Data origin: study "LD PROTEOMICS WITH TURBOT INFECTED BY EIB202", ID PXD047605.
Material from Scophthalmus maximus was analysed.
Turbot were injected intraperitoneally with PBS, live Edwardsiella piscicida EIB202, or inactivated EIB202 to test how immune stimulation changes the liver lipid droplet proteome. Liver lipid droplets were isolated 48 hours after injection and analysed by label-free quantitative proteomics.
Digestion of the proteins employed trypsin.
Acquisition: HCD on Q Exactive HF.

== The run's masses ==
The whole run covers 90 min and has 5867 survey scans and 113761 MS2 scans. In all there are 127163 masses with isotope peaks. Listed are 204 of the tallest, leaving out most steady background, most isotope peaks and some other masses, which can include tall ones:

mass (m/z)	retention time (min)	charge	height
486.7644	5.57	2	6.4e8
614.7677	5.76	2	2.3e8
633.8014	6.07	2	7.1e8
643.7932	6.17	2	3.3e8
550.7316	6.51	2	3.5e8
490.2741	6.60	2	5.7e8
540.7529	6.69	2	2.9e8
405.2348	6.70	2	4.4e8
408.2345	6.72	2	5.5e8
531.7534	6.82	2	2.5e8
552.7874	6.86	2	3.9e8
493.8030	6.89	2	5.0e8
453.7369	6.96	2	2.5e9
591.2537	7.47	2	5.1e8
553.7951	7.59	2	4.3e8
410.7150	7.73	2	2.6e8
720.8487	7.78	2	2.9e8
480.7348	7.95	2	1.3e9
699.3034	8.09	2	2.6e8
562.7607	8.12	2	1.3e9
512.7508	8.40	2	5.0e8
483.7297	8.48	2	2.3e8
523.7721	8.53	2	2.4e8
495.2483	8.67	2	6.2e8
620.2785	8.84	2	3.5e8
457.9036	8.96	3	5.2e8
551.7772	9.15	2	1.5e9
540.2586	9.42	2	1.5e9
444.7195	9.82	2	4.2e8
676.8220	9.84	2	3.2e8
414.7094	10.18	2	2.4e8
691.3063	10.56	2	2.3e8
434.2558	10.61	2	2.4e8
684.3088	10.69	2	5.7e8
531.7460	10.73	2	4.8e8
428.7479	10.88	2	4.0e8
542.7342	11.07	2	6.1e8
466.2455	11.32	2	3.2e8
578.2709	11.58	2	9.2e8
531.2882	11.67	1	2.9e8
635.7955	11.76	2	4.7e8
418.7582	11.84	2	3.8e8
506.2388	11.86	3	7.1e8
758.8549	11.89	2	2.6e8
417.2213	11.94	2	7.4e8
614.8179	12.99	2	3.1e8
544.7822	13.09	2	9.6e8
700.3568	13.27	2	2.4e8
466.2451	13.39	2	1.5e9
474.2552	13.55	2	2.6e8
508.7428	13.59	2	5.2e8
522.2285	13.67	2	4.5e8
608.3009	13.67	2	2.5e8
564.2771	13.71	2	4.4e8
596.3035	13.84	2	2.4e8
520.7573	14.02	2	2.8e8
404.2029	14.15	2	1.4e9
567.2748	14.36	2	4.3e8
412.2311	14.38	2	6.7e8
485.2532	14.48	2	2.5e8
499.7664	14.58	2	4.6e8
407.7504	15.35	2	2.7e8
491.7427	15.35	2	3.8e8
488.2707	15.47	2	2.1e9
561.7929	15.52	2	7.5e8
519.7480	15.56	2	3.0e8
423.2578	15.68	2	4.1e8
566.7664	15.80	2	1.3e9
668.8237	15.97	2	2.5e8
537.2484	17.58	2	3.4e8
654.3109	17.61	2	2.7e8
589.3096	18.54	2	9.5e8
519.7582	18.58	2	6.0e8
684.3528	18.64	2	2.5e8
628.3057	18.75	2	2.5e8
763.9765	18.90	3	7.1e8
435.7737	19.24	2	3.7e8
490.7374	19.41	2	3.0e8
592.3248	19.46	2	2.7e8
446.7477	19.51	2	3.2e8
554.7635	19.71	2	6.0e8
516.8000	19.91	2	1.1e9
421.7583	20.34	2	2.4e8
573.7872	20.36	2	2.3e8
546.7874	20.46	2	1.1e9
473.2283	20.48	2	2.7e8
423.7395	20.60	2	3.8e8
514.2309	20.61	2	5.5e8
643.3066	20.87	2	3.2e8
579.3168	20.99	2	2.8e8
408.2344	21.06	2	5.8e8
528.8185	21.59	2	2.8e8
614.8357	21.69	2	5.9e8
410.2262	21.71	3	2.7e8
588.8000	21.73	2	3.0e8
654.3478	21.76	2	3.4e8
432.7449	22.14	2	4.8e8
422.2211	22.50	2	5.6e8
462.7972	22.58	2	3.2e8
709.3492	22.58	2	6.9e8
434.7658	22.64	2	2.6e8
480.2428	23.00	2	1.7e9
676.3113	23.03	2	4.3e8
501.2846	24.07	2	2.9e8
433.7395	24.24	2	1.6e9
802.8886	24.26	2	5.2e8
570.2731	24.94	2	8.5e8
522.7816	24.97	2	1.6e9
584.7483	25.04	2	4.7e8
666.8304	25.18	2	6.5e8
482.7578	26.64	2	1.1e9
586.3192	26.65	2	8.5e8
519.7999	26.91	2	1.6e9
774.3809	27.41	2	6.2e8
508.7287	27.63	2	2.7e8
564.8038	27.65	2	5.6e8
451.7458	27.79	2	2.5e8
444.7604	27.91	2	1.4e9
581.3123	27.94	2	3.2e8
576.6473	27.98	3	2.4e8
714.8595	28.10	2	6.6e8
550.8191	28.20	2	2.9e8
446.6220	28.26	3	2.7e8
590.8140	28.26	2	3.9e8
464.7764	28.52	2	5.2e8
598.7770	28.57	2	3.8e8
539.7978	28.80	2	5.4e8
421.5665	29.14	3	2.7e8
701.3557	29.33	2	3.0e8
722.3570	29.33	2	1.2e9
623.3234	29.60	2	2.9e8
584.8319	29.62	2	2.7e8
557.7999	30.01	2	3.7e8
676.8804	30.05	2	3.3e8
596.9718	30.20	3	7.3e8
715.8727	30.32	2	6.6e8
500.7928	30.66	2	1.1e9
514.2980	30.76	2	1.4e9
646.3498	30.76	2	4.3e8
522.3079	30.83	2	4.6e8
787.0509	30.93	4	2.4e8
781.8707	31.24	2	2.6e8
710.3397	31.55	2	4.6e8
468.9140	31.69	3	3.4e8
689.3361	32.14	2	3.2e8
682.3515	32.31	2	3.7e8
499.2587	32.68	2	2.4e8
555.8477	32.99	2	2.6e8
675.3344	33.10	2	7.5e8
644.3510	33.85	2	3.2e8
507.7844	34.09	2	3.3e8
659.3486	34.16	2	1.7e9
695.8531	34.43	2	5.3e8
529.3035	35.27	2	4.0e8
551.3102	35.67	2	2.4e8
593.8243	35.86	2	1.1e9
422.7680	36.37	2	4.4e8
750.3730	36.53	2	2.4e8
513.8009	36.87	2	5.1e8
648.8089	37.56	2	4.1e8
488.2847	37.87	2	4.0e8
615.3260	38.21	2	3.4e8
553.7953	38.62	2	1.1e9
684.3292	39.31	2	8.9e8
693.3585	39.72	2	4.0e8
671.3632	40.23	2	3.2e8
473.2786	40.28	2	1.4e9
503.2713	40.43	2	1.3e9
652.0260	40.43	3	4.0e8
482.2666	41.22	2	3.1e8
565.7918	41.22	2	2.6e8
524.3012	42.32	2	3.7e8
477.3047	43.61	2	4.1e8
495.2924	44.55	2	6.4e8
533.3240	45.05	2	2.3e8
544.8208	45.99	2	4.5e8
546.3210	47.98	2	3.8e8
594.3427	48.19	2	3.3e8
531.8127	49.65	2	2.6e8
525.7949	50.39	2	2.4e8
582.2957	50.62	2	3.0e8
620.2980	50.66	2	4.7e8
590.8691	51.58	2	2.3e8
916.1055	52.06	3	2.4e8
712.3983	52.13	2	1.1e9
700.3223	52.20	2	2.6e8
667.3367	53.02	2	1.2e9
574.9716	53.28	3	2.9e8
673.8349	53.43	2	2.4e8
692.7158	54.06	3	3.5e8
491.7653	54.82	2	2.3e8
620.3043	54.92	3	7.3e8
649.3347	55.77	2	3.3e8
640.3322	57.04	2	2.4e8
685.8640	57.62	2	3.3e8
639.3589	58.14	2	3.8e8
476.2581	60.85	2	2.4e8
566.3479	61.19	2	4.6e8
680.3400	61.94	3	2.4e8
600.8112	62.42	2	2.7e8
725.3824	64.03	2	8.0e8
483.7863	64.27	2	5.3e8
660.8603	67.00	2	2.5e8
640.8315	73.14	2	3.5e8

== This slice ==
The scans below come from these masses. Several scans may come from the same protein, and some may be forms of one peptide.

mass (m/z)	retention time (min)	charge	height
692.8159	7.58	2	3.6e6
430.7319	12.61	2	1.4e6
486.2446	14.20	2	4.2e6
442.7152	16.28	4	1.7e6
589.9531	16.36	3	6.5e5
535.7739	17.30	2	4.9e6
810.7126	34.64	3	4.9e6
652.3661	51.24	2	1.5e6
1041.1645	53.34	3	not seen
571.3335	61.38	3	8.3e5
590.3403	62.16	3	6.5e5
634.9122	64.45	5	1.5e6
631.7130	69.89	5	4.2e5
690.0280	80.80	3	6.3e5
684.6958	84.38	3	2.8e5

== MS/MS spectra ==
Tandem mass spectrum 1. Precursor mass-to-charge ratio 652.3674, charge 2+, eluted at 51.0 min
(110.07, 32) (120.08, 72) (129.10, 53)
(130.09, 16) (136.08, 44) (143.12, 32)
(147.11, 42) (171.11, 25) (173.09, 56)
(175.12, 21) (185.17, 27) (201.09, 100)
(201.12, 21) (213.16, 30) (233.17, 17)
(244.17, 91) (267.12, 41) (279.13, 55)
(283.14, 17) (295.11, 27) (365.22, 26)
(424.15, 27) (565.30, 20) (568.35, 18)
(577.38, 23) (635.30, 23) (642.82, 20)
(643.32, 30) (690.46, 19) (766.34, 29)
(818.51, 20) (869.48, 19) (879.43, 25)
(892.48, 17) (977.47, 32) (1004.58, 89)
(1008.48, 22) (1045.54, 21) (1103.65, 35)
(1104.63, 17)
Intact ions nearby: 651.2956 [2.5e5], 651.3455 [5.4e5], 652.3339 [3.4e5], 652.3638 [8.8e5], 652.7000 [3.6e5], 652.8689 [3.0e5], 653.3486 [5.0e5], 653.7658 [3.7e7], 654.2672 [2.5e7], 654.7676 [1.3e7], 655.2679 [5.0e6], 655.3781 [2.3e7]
Best match: AEVGEQIVIAFK
Chance of being right: 0.99
Source protein: ferroxidase (F2P81_008863, A0A6A4T041)
Annotated peaks: 120.08 -> F immonium, 129.10 -> y1-H2O, 130.09 -> y1-NH3, 147.11 -> y1, 173.09 -> a2, 201.09 -> b2, 365.22 -> y3, 577.38 -> y5, 690.46 -> y6, 818.51 -> y7, 1004.58 -> y9, 1103.65 -> y10

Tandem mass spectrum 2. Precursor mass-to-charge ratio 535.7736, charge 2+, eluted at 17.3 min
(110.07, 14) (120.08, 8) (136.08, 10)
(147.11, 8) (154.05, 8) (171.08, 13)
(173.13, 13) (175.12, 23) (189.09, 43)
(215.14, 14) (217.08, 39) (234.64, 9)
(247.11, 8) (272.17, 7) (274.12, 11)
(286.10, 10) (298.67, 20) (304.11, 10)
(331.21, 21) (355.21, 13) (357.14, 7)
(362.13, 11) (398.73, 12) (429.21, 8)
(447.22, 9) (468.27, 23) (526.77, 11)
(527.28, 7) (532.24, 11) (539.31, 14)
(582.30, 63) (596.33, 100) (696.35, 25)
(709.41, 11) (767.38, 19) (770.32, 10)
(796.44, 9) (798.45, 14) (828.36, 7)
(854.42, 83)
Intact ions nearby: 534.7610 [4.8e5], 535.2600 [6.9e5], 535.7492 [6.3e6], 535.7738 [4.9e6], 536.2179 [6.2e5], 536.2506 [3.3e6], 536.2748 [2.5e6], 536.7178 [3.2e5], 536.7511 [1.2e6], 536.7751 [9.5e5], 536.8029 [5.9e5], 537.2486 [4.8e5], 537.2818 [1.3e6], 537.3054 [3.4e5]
Best match: (-17.03)-QYSIGAHGVR
Chance of being right: 0.99
Source protein: ferroxidase (F2P81_008863, A0A6A4T041)
Annotated peaks: 110.07 -> H immonium, 136.08 -> Y immonium, 175.12 -> y1, 247.11 -> a2, 298.67 -> y6(2+), 331.21 -> y3, 355.21 -> y7(2+), 362.13 -> b3, 398.73 -> y8(2+), 468.27 -> y4, 526.77 -> precursor-H2O(2+), 532.24 -> b5, 539.31 -> y5, 596.33 -> y6, 709.41 -> y7, 796.44 -> y8

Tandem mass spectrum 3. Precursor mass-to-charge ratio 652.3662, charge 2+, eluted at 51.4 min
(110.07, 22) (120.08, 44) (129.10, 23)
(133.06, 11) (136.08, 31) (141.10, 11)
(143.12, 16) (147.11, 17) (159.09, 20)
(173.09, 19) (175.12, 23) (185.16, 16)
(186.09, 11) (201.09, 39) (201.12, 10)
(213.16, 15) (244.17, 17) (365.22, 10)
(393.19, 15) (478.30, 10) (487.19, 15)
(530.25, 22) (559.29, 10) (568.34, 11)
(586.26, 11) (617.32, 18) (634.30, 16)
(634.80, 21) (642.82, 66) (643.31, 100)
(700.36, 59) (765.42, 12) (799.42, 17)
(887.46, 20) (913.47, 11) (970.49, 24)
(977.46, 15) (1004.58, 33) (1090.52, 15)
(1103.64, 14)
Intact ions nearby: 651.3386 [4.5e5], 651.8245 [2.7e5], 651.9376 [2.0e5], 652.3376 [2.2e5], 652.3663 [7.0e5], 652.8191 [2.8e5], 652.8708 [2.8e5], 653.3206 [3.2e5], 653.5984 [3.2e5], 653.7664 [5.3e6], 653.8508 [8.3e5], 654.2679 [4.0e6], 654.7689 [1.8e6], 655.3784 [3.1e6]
The same precursor as scan 1 and at about the same time. Recurring here: that scan's b2, y1, y3, y9 and y10.
Best match: AEVGEQIVIAFK
Chance of being right: 0.90
Source protein: ferroxidase (F2P81_008863, A0A6A4T041)
Annotated peaks: 120.08 -> F immonium, 129.10 -> y1-H2O, 147.11 -> y1, 173.09 -> a2, 201.09 -> b2, 365.22 -> y3, 478.30 -> y4, 1004.58 -> y9, 1103.64 -> y10

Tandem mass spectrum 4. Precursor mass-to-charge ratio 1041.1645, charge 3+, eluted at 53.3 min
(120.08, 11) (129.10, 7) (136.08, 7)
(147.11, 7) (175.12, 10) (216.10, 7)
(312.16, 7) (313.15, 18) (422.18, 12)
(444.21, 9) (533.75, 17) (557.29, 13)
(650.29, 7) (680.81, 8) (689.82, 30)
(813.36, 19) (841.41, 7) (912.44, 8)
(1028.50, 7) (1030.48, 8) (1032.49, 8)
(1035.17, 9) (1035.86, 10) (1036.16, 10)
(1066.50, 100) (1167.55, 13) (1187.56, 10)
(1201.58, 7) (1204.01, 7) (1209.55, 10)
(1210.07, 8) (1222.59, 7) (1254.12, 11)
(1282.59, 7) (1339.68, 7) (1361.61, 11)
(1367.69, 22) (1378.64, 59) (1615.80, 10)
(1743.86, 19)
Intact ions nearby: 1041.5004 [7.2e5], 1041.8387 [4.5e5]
Best match: DTINLFPHTTAGVTM(+15.99)QPNTPGVYEVSC(+57.02)R
Chance of being right: 0.90
Source protein: ferroxidase (F2P81_008863, A0A6A4T041)
Annotated peaks: 120.08 -> F immonium, 136.08 -> Y immonium, 175.12 -> y1, 216.10 -> NT internal, 312.16 -> b3-H2O, 313.15 -> PNT internal, 422.18 -> y3, 444.21 -> b4, 533.75 -> y9(2+), 557.29 -> b5, 650.29 -> y5, 680.81 -> y12-H2O(2+), 689.82 -> y12(2+), 813.36 -> y6, 912.44 -> y7, 1028.50 -> b19(2+), 1035.17 -> precursor-H2O(3+), 1066.50 -> y9, 1167.55 -> y10, 1209.55 -> y22(2+), 1361.61 -> y12-NH3, 1367.69 -> b13, 1378.64 -> y12, 1615.80 -> b15, 1743.86 -> b16

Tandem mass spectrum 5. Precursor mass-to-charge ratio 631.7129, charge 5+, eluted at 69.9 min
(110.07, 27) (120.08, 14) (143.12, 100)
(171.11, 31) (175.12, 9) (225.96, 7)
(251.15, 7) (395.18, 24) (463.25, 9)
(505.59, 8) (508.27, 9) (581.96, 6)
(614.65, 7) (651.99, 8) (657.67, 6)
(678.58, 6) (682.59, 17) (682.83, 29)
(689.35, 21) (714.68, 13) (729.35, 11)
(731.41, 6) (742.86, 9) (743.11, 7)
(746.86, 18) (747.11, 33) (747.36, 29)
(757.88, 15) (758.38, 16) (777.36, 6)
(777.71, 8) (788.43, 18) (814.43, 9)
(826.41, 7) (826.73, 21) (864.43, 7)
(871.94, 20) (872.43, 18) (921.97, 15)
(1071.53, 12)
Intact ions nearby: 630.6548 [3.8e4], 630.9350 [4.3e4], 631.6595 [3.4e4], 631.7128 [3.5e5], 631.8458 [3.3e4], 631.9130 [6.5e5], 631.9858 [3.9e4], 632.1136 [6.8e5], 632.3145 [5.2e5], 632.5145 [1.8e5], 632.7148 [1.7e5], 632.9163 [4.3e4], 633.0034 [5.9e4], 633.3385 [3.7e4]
Best match: AVAWHLFGMGNEVDIHSAFFHGNTLLDR
Chance of being right: 0.99
Source protein: ferroxidase (F2P81_008863, A0A6A4T041)
Annotated peaks: 110.07 -> H immonium, 120.08 -> F immonium, 143.12 -> a2, 171.11 -> b2, 175.12 -> y1, 251.15 -> HL internal, 395.18 -> AWH internal, 463.25 -> y8(2+), 505.59 -> y13(3+), 508.27 -> AWHL internal, 614.65 -> y16(3+), 657.67 -> y17(3+), 689.35 -> y12(2+), 714.68 -> y19(3+), 731.41 -> y6, 757.88 -> y13(2+), 758.38 -> y20(3+), 777.36 -> y21(3+), 788.43 -> y7, 814.43 -> y14(2+), 826.41 -> y22(3+), 871.94 -> y15(2+), 1071.53 -> y19(2+)

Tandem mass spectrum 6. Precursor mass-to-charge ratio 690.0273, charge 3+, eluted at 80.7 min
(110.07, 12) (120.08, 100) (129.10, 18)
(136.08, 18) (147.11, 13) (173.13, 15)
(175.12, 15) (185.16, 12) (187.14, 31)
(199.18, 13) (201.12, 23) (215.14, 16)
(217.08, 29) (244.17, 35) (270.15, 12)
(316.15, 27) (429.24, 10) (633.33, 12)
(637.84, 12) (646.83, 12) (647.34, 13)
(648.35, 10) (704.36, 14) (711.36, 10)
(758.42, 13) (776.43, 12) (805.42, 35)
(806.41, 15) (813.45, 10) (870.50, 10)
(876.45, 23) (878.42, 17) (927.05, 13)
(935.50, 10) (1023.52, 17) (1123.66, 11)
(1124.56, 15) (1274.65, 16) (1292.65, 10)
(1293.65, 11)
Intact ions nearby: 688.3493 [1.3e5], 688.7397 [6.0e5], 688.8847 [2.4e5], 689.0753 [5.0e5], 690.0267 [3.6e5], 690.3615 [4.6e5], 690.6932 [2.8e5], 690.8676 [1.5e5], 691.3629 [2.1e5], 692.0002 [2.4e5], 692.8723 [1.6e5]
Best match: TDVLSLFPATFATAEM(+15.99)IPK
Chance of being right: 0.99
Source protein: ferroxidase (F2P81_008863, A0A6A4T041)
Annotated peaks: 120.08 -> F immonium, 129.10 -> y1-H2O, 147.11 -> y1, 173.13 -> LS-CO internal, 201.12 -> LS internal, 217.08 -> b2, 244.17 -> y2, 270.15 -> PAT internal, 316.15 -> b3, 429.24 -> b4, 633.33 -> y5, 637.84 -> y12-H2O(2+), 646.83 -> y12(2+), 647.34 -> y12(2+) iso1, 704.36 -> y6, 711.36 -> y13-H2O(2+), 758.42 -> b7-H2O, 776.43 -> b7, 805.42 -> y7, 876.45 -> y8, 1023.52 -> y9, 1124.56 -> y10, 1274.65 -> y12-H2O, 1292.65 -> y12, 1293.65 -> y12 iso1

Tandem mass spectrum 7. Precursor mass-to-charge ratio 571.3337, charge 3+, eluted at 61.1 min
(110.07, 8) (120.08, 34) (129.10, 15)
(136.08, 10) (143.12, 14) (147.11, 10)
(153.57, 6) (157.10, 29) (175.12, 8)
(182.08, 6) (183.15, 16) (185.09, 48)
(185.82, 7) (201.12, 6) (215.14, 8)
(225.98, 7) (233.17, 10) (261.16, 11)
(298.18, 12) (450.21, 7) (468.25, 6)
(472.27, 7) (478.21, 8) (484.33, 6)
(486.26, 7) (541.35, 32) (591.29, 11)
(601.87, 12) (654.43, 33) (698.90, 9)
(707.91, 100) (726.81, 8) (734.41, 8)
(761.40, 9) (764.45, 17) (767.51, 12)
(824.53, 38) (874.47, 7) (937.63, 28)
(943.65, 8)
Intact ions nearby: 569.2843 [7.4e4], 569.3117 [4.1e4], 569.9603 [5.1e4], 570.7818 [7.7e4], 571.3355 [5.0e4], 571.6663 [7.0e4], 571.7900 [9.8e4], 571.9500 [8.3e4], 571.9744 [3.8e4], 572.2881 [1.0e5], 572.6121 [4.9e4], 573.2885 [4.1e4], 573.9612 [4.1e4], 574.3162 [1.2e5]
Best match: SPLPDAGHLGILGPVLR
Chance of being right: 0.99
Source protein: ferroxidase (F2P81_008863, A0A6A4T041)
Annotated peaks: 110.07 -> H immonium, 157.10 -> a2, 175.12 -> y1, 185.09 -> b2, 298.18 -> b3, 472.27 -> y14(3+), 541.35 -> y5, 591.29 -> PDAGHL internal, 601.87 -> y12(2+), 654.43 -> y6, 698.90 -> y14-H2O(2+), 707.91 -> y14(2+), 764.45 -> y15(2+), 767.51 -> y7, 824.53 -> y8, 937.63 -> y9

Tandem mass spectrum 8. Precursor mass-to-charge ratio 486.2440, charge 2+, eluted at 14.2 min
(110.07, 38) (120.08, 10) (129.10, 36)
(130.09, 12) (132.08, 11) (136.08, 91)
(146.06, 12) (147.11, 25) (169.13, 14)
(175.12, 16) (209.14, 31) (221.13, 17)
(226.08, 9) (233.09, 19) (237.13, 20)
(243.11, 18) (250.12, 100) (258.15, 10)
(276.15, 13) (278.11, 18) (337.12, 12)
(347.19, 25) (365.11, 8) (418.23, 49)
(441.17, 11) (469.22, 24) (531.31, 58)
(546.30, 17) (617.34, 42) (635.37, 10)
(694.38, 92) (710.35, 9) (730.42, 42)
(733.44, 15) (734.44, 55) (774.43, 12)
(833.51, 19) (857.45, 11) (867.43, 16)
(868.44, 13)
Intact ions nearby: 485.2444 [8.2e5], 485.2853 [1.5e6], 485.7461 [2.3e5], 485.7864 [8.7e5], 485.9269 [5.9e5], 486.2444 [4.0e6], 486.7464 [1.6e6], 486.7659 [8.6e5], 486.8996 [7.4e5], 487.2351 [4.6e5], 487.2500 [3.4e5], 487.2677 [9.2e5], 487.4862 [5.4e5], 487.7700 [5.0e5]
Best match: NYYLAAEK
Chance of being right: 0.99
Source protein: ferroxidase (F2P81_008863, A0A6A4T041)
Annotated peaks: 129.10 -> y1-H2O, 130.09 -> y1-NH3, 136.08 -> Y immonium, 147.11 -> y1, 250.12 -> a2, 258.15 -> y2-H2O, 276.15 -> y2, 278.11 -> b2, 347.19 -> y3, 418.23 -> y4, 441.17 -> b3, 531.31 -> y5, 694.38 -> y6, 857.45 -> y7

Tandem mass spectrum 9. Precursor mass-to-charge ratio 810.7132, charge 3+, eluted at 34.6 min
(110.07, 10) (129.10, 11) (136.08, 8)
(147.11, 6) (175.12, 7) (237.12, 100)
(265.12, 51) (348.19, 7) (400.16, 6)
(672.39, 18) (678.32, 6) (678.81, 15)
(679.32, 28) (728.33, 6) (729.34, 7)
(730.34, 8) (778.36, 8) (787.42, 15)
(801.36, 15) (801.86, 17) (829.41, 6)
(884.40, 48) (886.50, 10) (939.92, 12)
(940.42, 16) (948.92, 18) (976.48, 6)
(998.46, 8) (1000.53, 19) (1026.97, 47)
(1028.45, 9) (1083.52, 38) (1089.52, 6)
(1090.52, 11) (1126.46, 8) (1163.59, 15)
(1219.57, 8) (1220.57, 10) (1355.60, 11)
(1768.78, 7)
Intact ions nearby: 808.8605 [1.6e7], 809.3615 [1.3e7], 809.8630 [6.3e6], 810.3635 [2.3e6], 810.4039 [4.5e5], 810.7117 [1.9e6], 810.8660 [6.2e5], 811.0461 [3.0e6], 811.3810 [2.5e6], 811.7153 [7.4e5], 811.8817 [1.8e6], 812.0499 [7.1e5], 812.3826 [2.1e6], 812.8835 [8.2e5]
Best match: TYLGVEPDTVTKDEEFEESNK
Chance of being right: 0.99
Source protein: ferroxidase (F2P81_008863, A0A6A4T041)
Annotated peaks: 129.10 -> y1-H2O, 136.08 -> Y immonium, 147.11 -> y1, 237.12 -> a2, 265.12 -> b2, 348.19 -> y3, 778.36 -> y13(2+), 884.40 -> y15(2+), 939.92 -> y16-H2O(2+), 940.42 -> y16-NH3(2+), 948.92 -> y16(2+), 998.46 -> y17(2+), 1026.97 -> y18(2+), 1083.52 -> y19(2+), 1126.46 -> y9, 1355.60 -> y11

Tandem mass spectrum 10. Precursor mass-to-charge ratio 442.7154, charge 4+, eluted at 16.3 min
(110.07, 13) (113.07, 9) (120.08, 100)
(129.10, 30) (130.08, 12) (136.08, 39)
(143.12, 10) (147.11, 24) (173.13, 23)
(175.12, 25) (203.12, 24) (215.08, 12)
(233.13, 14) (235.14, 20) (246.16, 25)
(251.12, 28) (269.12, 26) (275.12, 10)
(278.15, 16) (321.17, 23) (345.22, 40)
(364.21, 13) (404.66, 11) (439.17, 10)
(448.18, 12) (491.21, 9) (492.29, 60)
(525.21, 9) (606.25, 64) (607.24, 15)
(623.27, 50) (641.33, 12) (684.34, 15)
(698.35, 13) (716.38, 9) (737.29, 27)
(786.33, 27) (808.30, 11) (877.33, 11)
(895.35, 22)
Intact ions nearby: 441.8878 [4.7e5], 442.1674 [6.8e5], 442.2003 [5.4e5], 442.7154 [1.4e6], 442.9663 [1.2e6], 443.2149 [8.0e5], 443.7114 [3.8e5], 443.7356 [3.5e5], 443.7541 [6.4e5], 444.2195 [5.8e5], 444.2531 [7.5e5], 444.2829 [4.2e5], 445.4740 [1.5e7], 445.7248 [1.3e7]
Best match: HHTTSEDSPGNIFVAR
Chance of being right: 0.99
Source protein: ferroxidase (F2P81_008863, A0A6A4T041)
Annotated peaks: 110.07 -> H immonium, 120.08 -> F immonium, 175.12 -> y1, 246.16 -> y2, 269.12 -> PGN internal, 275.12 -> b2, 345.22 -> y3, 404.66 -> b7(2+), 439.17 -> b8-H2O(2+), 448.18 -> b8(2+), 492.29 -> y4, 525.21 -> b10(2+), 877.33 -> b8-H2O, 895.35 -> b8

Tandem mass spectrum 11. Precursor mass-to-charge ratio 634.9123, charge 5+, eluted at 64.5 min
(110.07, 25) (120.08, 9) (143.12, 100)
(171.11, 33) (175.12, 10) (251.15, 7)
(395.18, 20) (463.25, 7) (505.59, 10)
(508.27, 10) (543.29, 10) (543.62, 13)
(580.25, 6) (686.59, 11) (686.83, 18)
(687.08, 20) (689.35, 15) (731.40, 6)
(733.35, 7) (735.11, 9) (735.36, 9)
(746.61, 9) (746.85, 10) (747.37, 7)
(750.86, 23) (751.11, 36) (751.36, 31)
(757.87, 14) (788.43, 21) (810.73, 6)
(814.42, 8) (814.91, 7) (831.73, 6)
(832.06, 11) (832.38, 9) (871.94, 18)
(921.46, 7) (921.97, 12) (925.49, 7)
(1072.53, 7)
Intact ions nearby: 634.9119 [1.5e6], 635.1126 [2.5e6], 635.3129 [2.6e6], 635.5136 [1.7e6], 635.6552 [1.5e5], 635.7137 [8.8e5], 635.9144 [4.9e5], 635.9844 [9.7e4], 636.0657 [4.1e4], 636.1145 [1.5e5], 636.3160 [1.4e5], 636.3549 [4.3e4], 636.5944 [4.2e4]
Relative to scan 5, this peptide measures about 16.00 Da heavier. Shared peaks include scan 5's y6, y7, y8(2+), y12(2+), y13(2+), y13(3+), y14(2+) and y15(2+). Moved by the same mass, divided by the ion's charge: that scan's y22(3+) to 831.73.
Best match: AVAWHLFGM(+15.99)GNEVDIHSAFFHGNTLLDR
Chance of being right: 0.90
Source protein: ferroxidase (F2P81_008863, A0A6A4T041)
Annotated peaks: 110.07 -> H immonium, 120.08 -> F immonium, 143.12 -> a2, 171.11 -> b2, 175.12 -> y1, 251.15 -> HL internal, 395.18 -> AWH internal, 463.25 -> y8(2+), 505.59 -> y13(3+), 508.27 -> AWHL internal, 543.29 -> y14(3+), 543.62 -> y14(3+) iso1, 689.35 -> y12(2+), 731.40 -> y6, 757.87 -> y13(2+), 788.43 -> y7, 814.42 -> y14(2+), 831.73 -> y22(3+), 832.06 -> y22(3+) iso1, 871.94 -> y15(2+), 921.46 -> y16(2+), 921.97 -> y16(2+) iso1, 925.49 -> y8, 1072.53 -> y9

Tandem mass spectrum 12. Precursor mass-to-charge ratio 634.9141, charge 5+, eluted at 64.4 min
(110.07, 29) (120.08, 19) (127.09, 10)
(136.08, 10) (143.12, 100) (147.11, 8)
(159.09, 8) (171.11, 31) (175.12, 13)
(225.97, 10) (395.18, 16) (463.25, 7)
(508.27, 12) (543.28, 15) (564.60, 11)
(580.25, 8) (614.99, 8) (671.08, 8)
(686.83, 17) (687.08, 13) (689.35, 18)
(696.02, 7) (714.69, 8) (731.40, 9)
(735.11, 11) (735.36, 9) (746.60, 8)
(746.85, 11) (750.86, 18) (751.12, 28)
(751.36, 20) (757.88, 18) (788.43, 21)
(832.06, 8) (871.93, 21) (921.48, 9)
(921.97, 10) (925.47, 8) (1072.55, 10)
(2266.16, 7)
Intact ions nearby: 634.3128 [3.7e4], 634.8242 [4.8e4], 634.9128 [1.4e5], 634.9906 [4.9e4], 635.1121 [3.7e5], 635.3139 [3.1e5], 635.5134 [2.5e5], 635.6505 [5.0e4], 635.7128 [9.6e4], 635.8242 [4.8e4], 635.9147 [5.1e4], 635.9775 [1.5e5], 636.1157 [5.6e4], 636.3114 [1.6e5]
Same precursor as scan 11 and at about the same time. Recurring here: that scan's y8, y8(2+), y9, y12(2+), y13(2+), y14(3+), y15(2+) and y16(2+).
Best match: AVAWHLFGM(+15.99)GNEVDIHSAFFHGNTLLDR
Chance of being right: 0.90
Source protein: ferroxidase (F2P81_008863, A0A6A4T041)
Annotated peaks: 110.07 -> H immonium, 120.08 -> F immonium, 143.12 -> a2, 159.09 -> W immonium, 171.11 -> b2, 175.12 -> y1, 395.18 -> AWH internal, 463.25 -> y8(2+), 508.27 -> AWHL internal, 543.28 -> y14(3+), 689.35 -> y12(2+), 714.69 -> y19(3+), 731.40 -> y6, 757.88 -> y13(2+), 788.43 -> y7, 871.93 -> y15(2+), 921.48 -> y16(2+), 925.47 -> y8, 1072.55 -> y9

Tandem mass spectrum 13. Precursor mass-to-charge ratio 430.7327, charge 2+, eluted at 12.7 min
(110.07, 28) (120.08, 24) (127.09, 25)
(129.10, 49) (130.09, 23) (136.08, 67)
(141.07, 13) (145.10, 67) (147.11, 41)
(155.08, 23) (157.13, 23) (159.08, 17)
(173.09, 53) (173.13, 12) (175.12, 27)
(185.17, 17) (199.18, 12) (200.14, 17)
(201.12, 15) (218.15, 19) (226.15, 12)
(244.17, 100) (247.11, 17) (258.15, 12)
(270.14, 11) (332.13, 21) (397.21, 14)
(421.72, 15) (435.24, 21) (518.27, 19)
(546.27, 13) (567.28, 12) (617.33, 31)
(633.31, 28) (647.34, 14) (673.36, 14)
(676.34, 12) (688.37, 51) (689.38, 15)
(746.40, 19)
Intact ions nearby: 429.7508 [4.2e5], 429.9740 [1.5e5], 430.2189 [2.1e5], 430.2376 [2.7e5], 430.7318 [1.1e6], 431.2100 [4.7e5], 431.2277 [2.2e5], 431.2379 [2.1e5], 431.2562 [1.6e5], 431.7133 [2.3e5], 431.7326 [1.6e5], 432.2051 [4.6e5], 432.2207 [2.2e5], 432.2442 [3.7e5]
Best match: ATAEMIPK
Chance of being right: 0.98
Source protein: ferroxidase (F2P81_008863, A0A6A4T041)
Annotated peaks: 129.10 -> y1-H2O, 130.09 -> y1-NH3, 145.10 -> a2, 147.11 -> y1, 155.08 -> b2-H2O, 173.09 -> b2, 226.15 -> y2-H2O, 244.17 -> y2, 332.13 -> AEM internal, 421.72 -> precursor-H2O(2+), 617.33 -> y5, 688.37 -> y6

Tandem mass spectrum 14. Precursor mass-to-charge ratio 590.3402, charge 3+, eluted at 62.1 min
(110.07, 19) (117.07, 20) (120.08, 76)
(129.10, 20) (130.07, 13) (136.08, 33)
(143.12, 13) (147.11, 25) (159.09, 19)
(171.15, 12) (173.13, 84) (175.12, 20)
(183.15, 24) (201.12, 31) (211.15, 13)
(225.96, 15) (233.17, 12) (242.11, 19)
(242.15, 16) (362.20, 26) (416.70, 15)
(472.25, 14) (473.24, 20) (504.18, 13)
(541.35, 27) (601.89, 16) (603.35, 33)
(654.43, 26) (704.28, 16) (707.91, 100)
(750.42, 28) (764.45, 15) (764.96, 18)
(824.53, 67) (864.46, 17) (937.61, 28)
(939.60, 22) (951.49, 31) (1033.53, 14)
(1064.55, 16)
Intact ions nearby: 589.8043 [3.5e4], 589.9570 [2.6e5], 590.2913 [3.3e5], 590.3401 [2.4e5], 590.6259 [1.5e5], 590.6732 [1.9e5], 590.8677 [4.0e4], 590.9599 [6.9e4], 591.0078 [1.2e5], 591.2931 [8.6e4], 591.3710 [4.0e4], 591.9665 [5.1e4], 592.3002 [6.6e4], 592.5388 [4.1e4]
Best match: (+57.02)-SPLPDAGHLGILGPVLR
Chance of being right: 0.25
Runners-up: other - 0.75
Source protein: ferroxidase (F2P81_008863, A0A6A4T041), if the peptide is right
Annotated peaks: 110.07 -> H immonium, 117.07 -> a1, 175.12 -> y1, 242.11 -> b2, 416.70 -> b8(2+), 473.24 -> b9(2+), 541.35 -> y5, 654.43 -> y6, 707.91 -> y14(2+), 764.45 -> y15(2+), 824.53 -> y8, 937.61 -> y9

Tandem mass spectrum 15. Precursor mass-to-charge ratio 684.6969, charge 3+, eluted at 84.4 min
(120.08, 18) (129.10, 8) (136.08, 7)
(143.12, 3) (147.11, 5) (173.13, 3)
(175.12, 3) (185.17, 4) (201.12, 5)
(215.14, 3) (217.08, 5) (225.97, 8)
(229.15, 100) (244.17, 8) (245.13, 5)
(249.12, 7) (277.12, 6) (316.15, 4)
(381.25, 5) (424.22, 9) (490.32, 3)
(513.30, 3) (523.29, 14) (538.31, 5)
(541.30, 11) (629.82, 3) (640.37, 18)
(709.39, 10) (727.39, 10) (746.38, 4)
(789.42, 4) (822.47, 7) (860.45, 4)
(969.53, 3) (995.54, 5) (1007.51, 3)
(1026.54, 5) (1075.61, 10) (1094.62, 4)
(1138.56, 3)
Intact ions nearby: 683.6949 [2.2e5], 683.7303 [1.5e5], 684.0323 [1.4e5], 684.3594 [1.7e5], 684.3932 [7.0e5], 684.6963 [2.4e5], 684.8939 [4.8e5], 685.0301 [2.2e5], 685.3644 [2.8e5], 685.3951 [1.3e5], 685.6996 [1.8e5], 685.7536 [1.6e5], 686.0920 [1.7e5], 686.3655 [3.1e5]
Against scan 6, the neutral mass is about 15.99 Da lighter. Recurring here: that scan's b2, b3, y1 and y2. Moved by the same mass: that scan's y7 to 789.42, y8 to 860.45, y9 to 1007.51.
Best match: TDVLSLFPATFATAEMIPK
Chance of being right: 0.90
Source protein: ferroxidase (F2P81_008863, A0A6A4T041)
Annotated peaks: 120.08 -> F immonium, 129.10 -> y1-H2O, 147.11 -> y1, 217.08 -> b2, 244.17 -> y2, 316.15 -> b3, 629.82 -> y12-H2O(2+), 789.42 -> y7, 860.45 -> y8, 1007.51 -> y9, 1026.54 -> precursor(2+)

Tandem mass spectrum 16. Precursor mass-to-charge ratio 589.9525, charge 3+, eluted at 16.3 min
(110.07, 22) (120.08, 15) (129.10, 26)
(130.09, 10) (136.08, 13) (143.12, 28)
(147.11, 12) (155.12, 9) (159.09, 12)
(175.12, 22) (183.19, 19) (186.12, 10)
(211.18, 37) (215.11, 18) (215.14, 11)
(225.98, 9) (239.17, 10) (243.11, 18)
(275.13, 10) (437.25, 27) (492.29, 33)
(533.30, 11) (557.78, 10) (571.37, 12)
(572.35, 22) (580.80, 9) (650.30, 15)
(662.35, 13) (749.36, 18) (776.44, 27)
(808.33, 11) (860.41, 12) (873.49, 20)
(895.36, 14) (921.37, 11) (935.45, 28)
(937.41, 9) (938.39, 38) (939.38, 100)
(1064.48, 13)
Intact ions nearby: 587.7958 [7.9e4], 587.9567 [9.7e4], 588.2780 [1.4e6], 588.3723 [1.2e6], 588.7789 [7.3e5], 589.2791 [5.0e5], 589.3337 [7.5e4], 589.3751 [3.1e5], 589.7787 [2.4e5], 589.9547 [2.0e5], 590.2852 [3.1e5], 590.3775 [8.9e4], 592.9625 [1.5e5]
Same neutral mass as scan 10, in a different charge state and at about the same time. Shared peaks include scan 10's b2, b8, y1 and y4.
Best match: HHTTSEDSPGNIFVAR
Chance of being right: 0.90
Source protein: ferroxidase (F2P81_008863, A0A6A4T041)
Annotated peaks: 110.07 -> H immonium, 120.08 -> F immonium, 175.12 -> y1, 275.13 -> b2, 437.25 -> y8(2+), 492.29 -> y4, 776.44 -> y7, 808.33 -> b7, 873.49 -> y8, 895.36 -> b8

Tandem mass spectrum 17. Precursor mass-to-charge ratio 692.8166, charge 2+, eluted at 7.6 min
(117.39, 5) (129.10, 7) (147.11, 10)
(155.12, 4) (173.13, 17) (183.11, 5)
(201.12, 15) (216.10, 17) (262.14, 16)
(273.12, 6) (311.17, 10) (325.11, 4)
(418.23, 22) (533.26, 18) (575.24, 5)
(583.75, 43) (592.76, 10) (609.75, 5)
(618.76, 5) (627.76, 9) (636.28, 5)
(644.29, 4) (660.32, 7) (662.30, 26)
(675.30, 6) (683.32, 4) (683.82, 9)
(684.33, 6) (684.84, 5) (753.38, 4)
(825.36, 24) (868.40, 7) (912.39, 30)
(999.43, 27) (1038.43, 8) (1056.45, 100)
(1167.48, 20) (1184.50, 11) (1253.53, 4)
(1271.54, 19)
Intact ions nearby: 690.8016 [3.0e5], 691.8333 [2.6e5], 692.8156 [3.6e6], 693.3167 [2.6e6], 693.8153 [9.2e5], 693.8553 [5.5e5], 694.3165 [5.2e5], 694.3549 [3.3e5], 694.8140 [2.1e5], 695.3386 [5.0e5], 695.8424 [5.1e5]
Best match: LSQGSSYEDGVDK
Chance of being right: 0.99
Source protein: ferroxidase (F2P81_008863, A0A6A4T041)
Annotated peaks: 129.10 -> y1-H2O, 147.11 -> y1, 173.13 -> a2, 183.11 -> b2-H2O, 201.12 -> b2, 216.10 -> SQ internal, 262.14 -> y2, 273.12 -> SQG internal, 311.17 -> b3-H2O, 418.23 -> y4, 533.26 -> y5, 583.75 -> y11-H2O(2+), 592.76 -> y11(2+), 627.76 -> y12-NH3(2+), 636.28 -> y12(2+), 644.29 -> y6-H2O, 662.30 -> y6, 683.82 -> precursor-H2O(2+), 825.36 -> y7, 912.39 -> y8, 999.43 -> y9, 1038.43 -> y10-H2O, 1056.45 -> y10, 1167.48 -> y11-NH3, 1184.50 -> y11, 1253.53 -> y12-H2O, 1271.54 -> y12

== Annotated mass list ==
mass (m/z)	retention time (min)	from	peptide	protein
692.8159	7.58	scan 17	LSQGSSYEDGVDK	ferroxidase (A0A6A4T041)
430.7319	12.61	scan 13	ATAEMIPK	ferroxidase (A0A6A4T041)
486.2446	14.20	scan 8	NYYLAAEK	ferroxidase (A0A6A4T041)
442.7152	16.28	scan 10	HHTTSEDSPGNIFVAR	ferroxidase (A0A6A4T041)
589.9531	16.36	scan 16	HHTTSEDSPGNIFVAR	ferroxidase (A0A6A4T041)
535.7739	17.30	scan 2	(-17.03)-QYSIGAHGVR	ferroxidase (A0A6A4T041)
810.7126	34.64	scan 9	TYLGVEPDTVTKDEEFEESNK	ferroxidase (A0A6A4T041)
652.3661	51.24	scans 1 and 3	AEVGEQIVIAFK	ferroxidase (A0A6A4T041)
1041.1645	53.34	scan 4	DTINLFPHTTAGVTM(+15.99)QPNTPGVYEVSC(+57.02)R	ferroxidase (A0A6A4T041)
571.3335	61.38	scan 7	SPLPDAGHLGILGPVLR	ferroxidase (A0A6A4T041)
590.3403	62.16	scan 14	(+57.02)-SPLPDAGHLGILGPVLR (only a guess)	ferroxidase (A0A6A4T041), if the peptide is right
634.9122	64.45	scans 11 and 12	AVAWHLFGM(+15.99)GNEVDIHSAFFHGNTLLDR	ferroxidase (A0A6A4T041)
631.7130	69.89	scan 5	AVAWHLFGMGNEVDIHSAFFHGNTLLDR	ferroxidase (A0A6A4T041)
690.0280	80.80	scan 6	TDVLSLFPATFATAEM(+15.99)IPK	ferroxidase (A0A6A4T041)
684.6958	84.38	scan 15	TDVLSLFPATFATAEMIPK	ferroxidase (A0A6A4T041)

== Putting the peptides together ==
- Scans 1, 2, 3, 4, 5, 6, 7, 8, 9, 10, 11, 12, 13, 15, 16 and 17: 11 peptides of ferroxidase (F2P81_008863, A0A6A4T041). These scans cover residues 307-334, 338-356, 399-406, 464-480, 511-523, 688-715, 775-790, 834-845, 851-860 and 962-982 of its 1095 residues. Scan 14 may belong here too.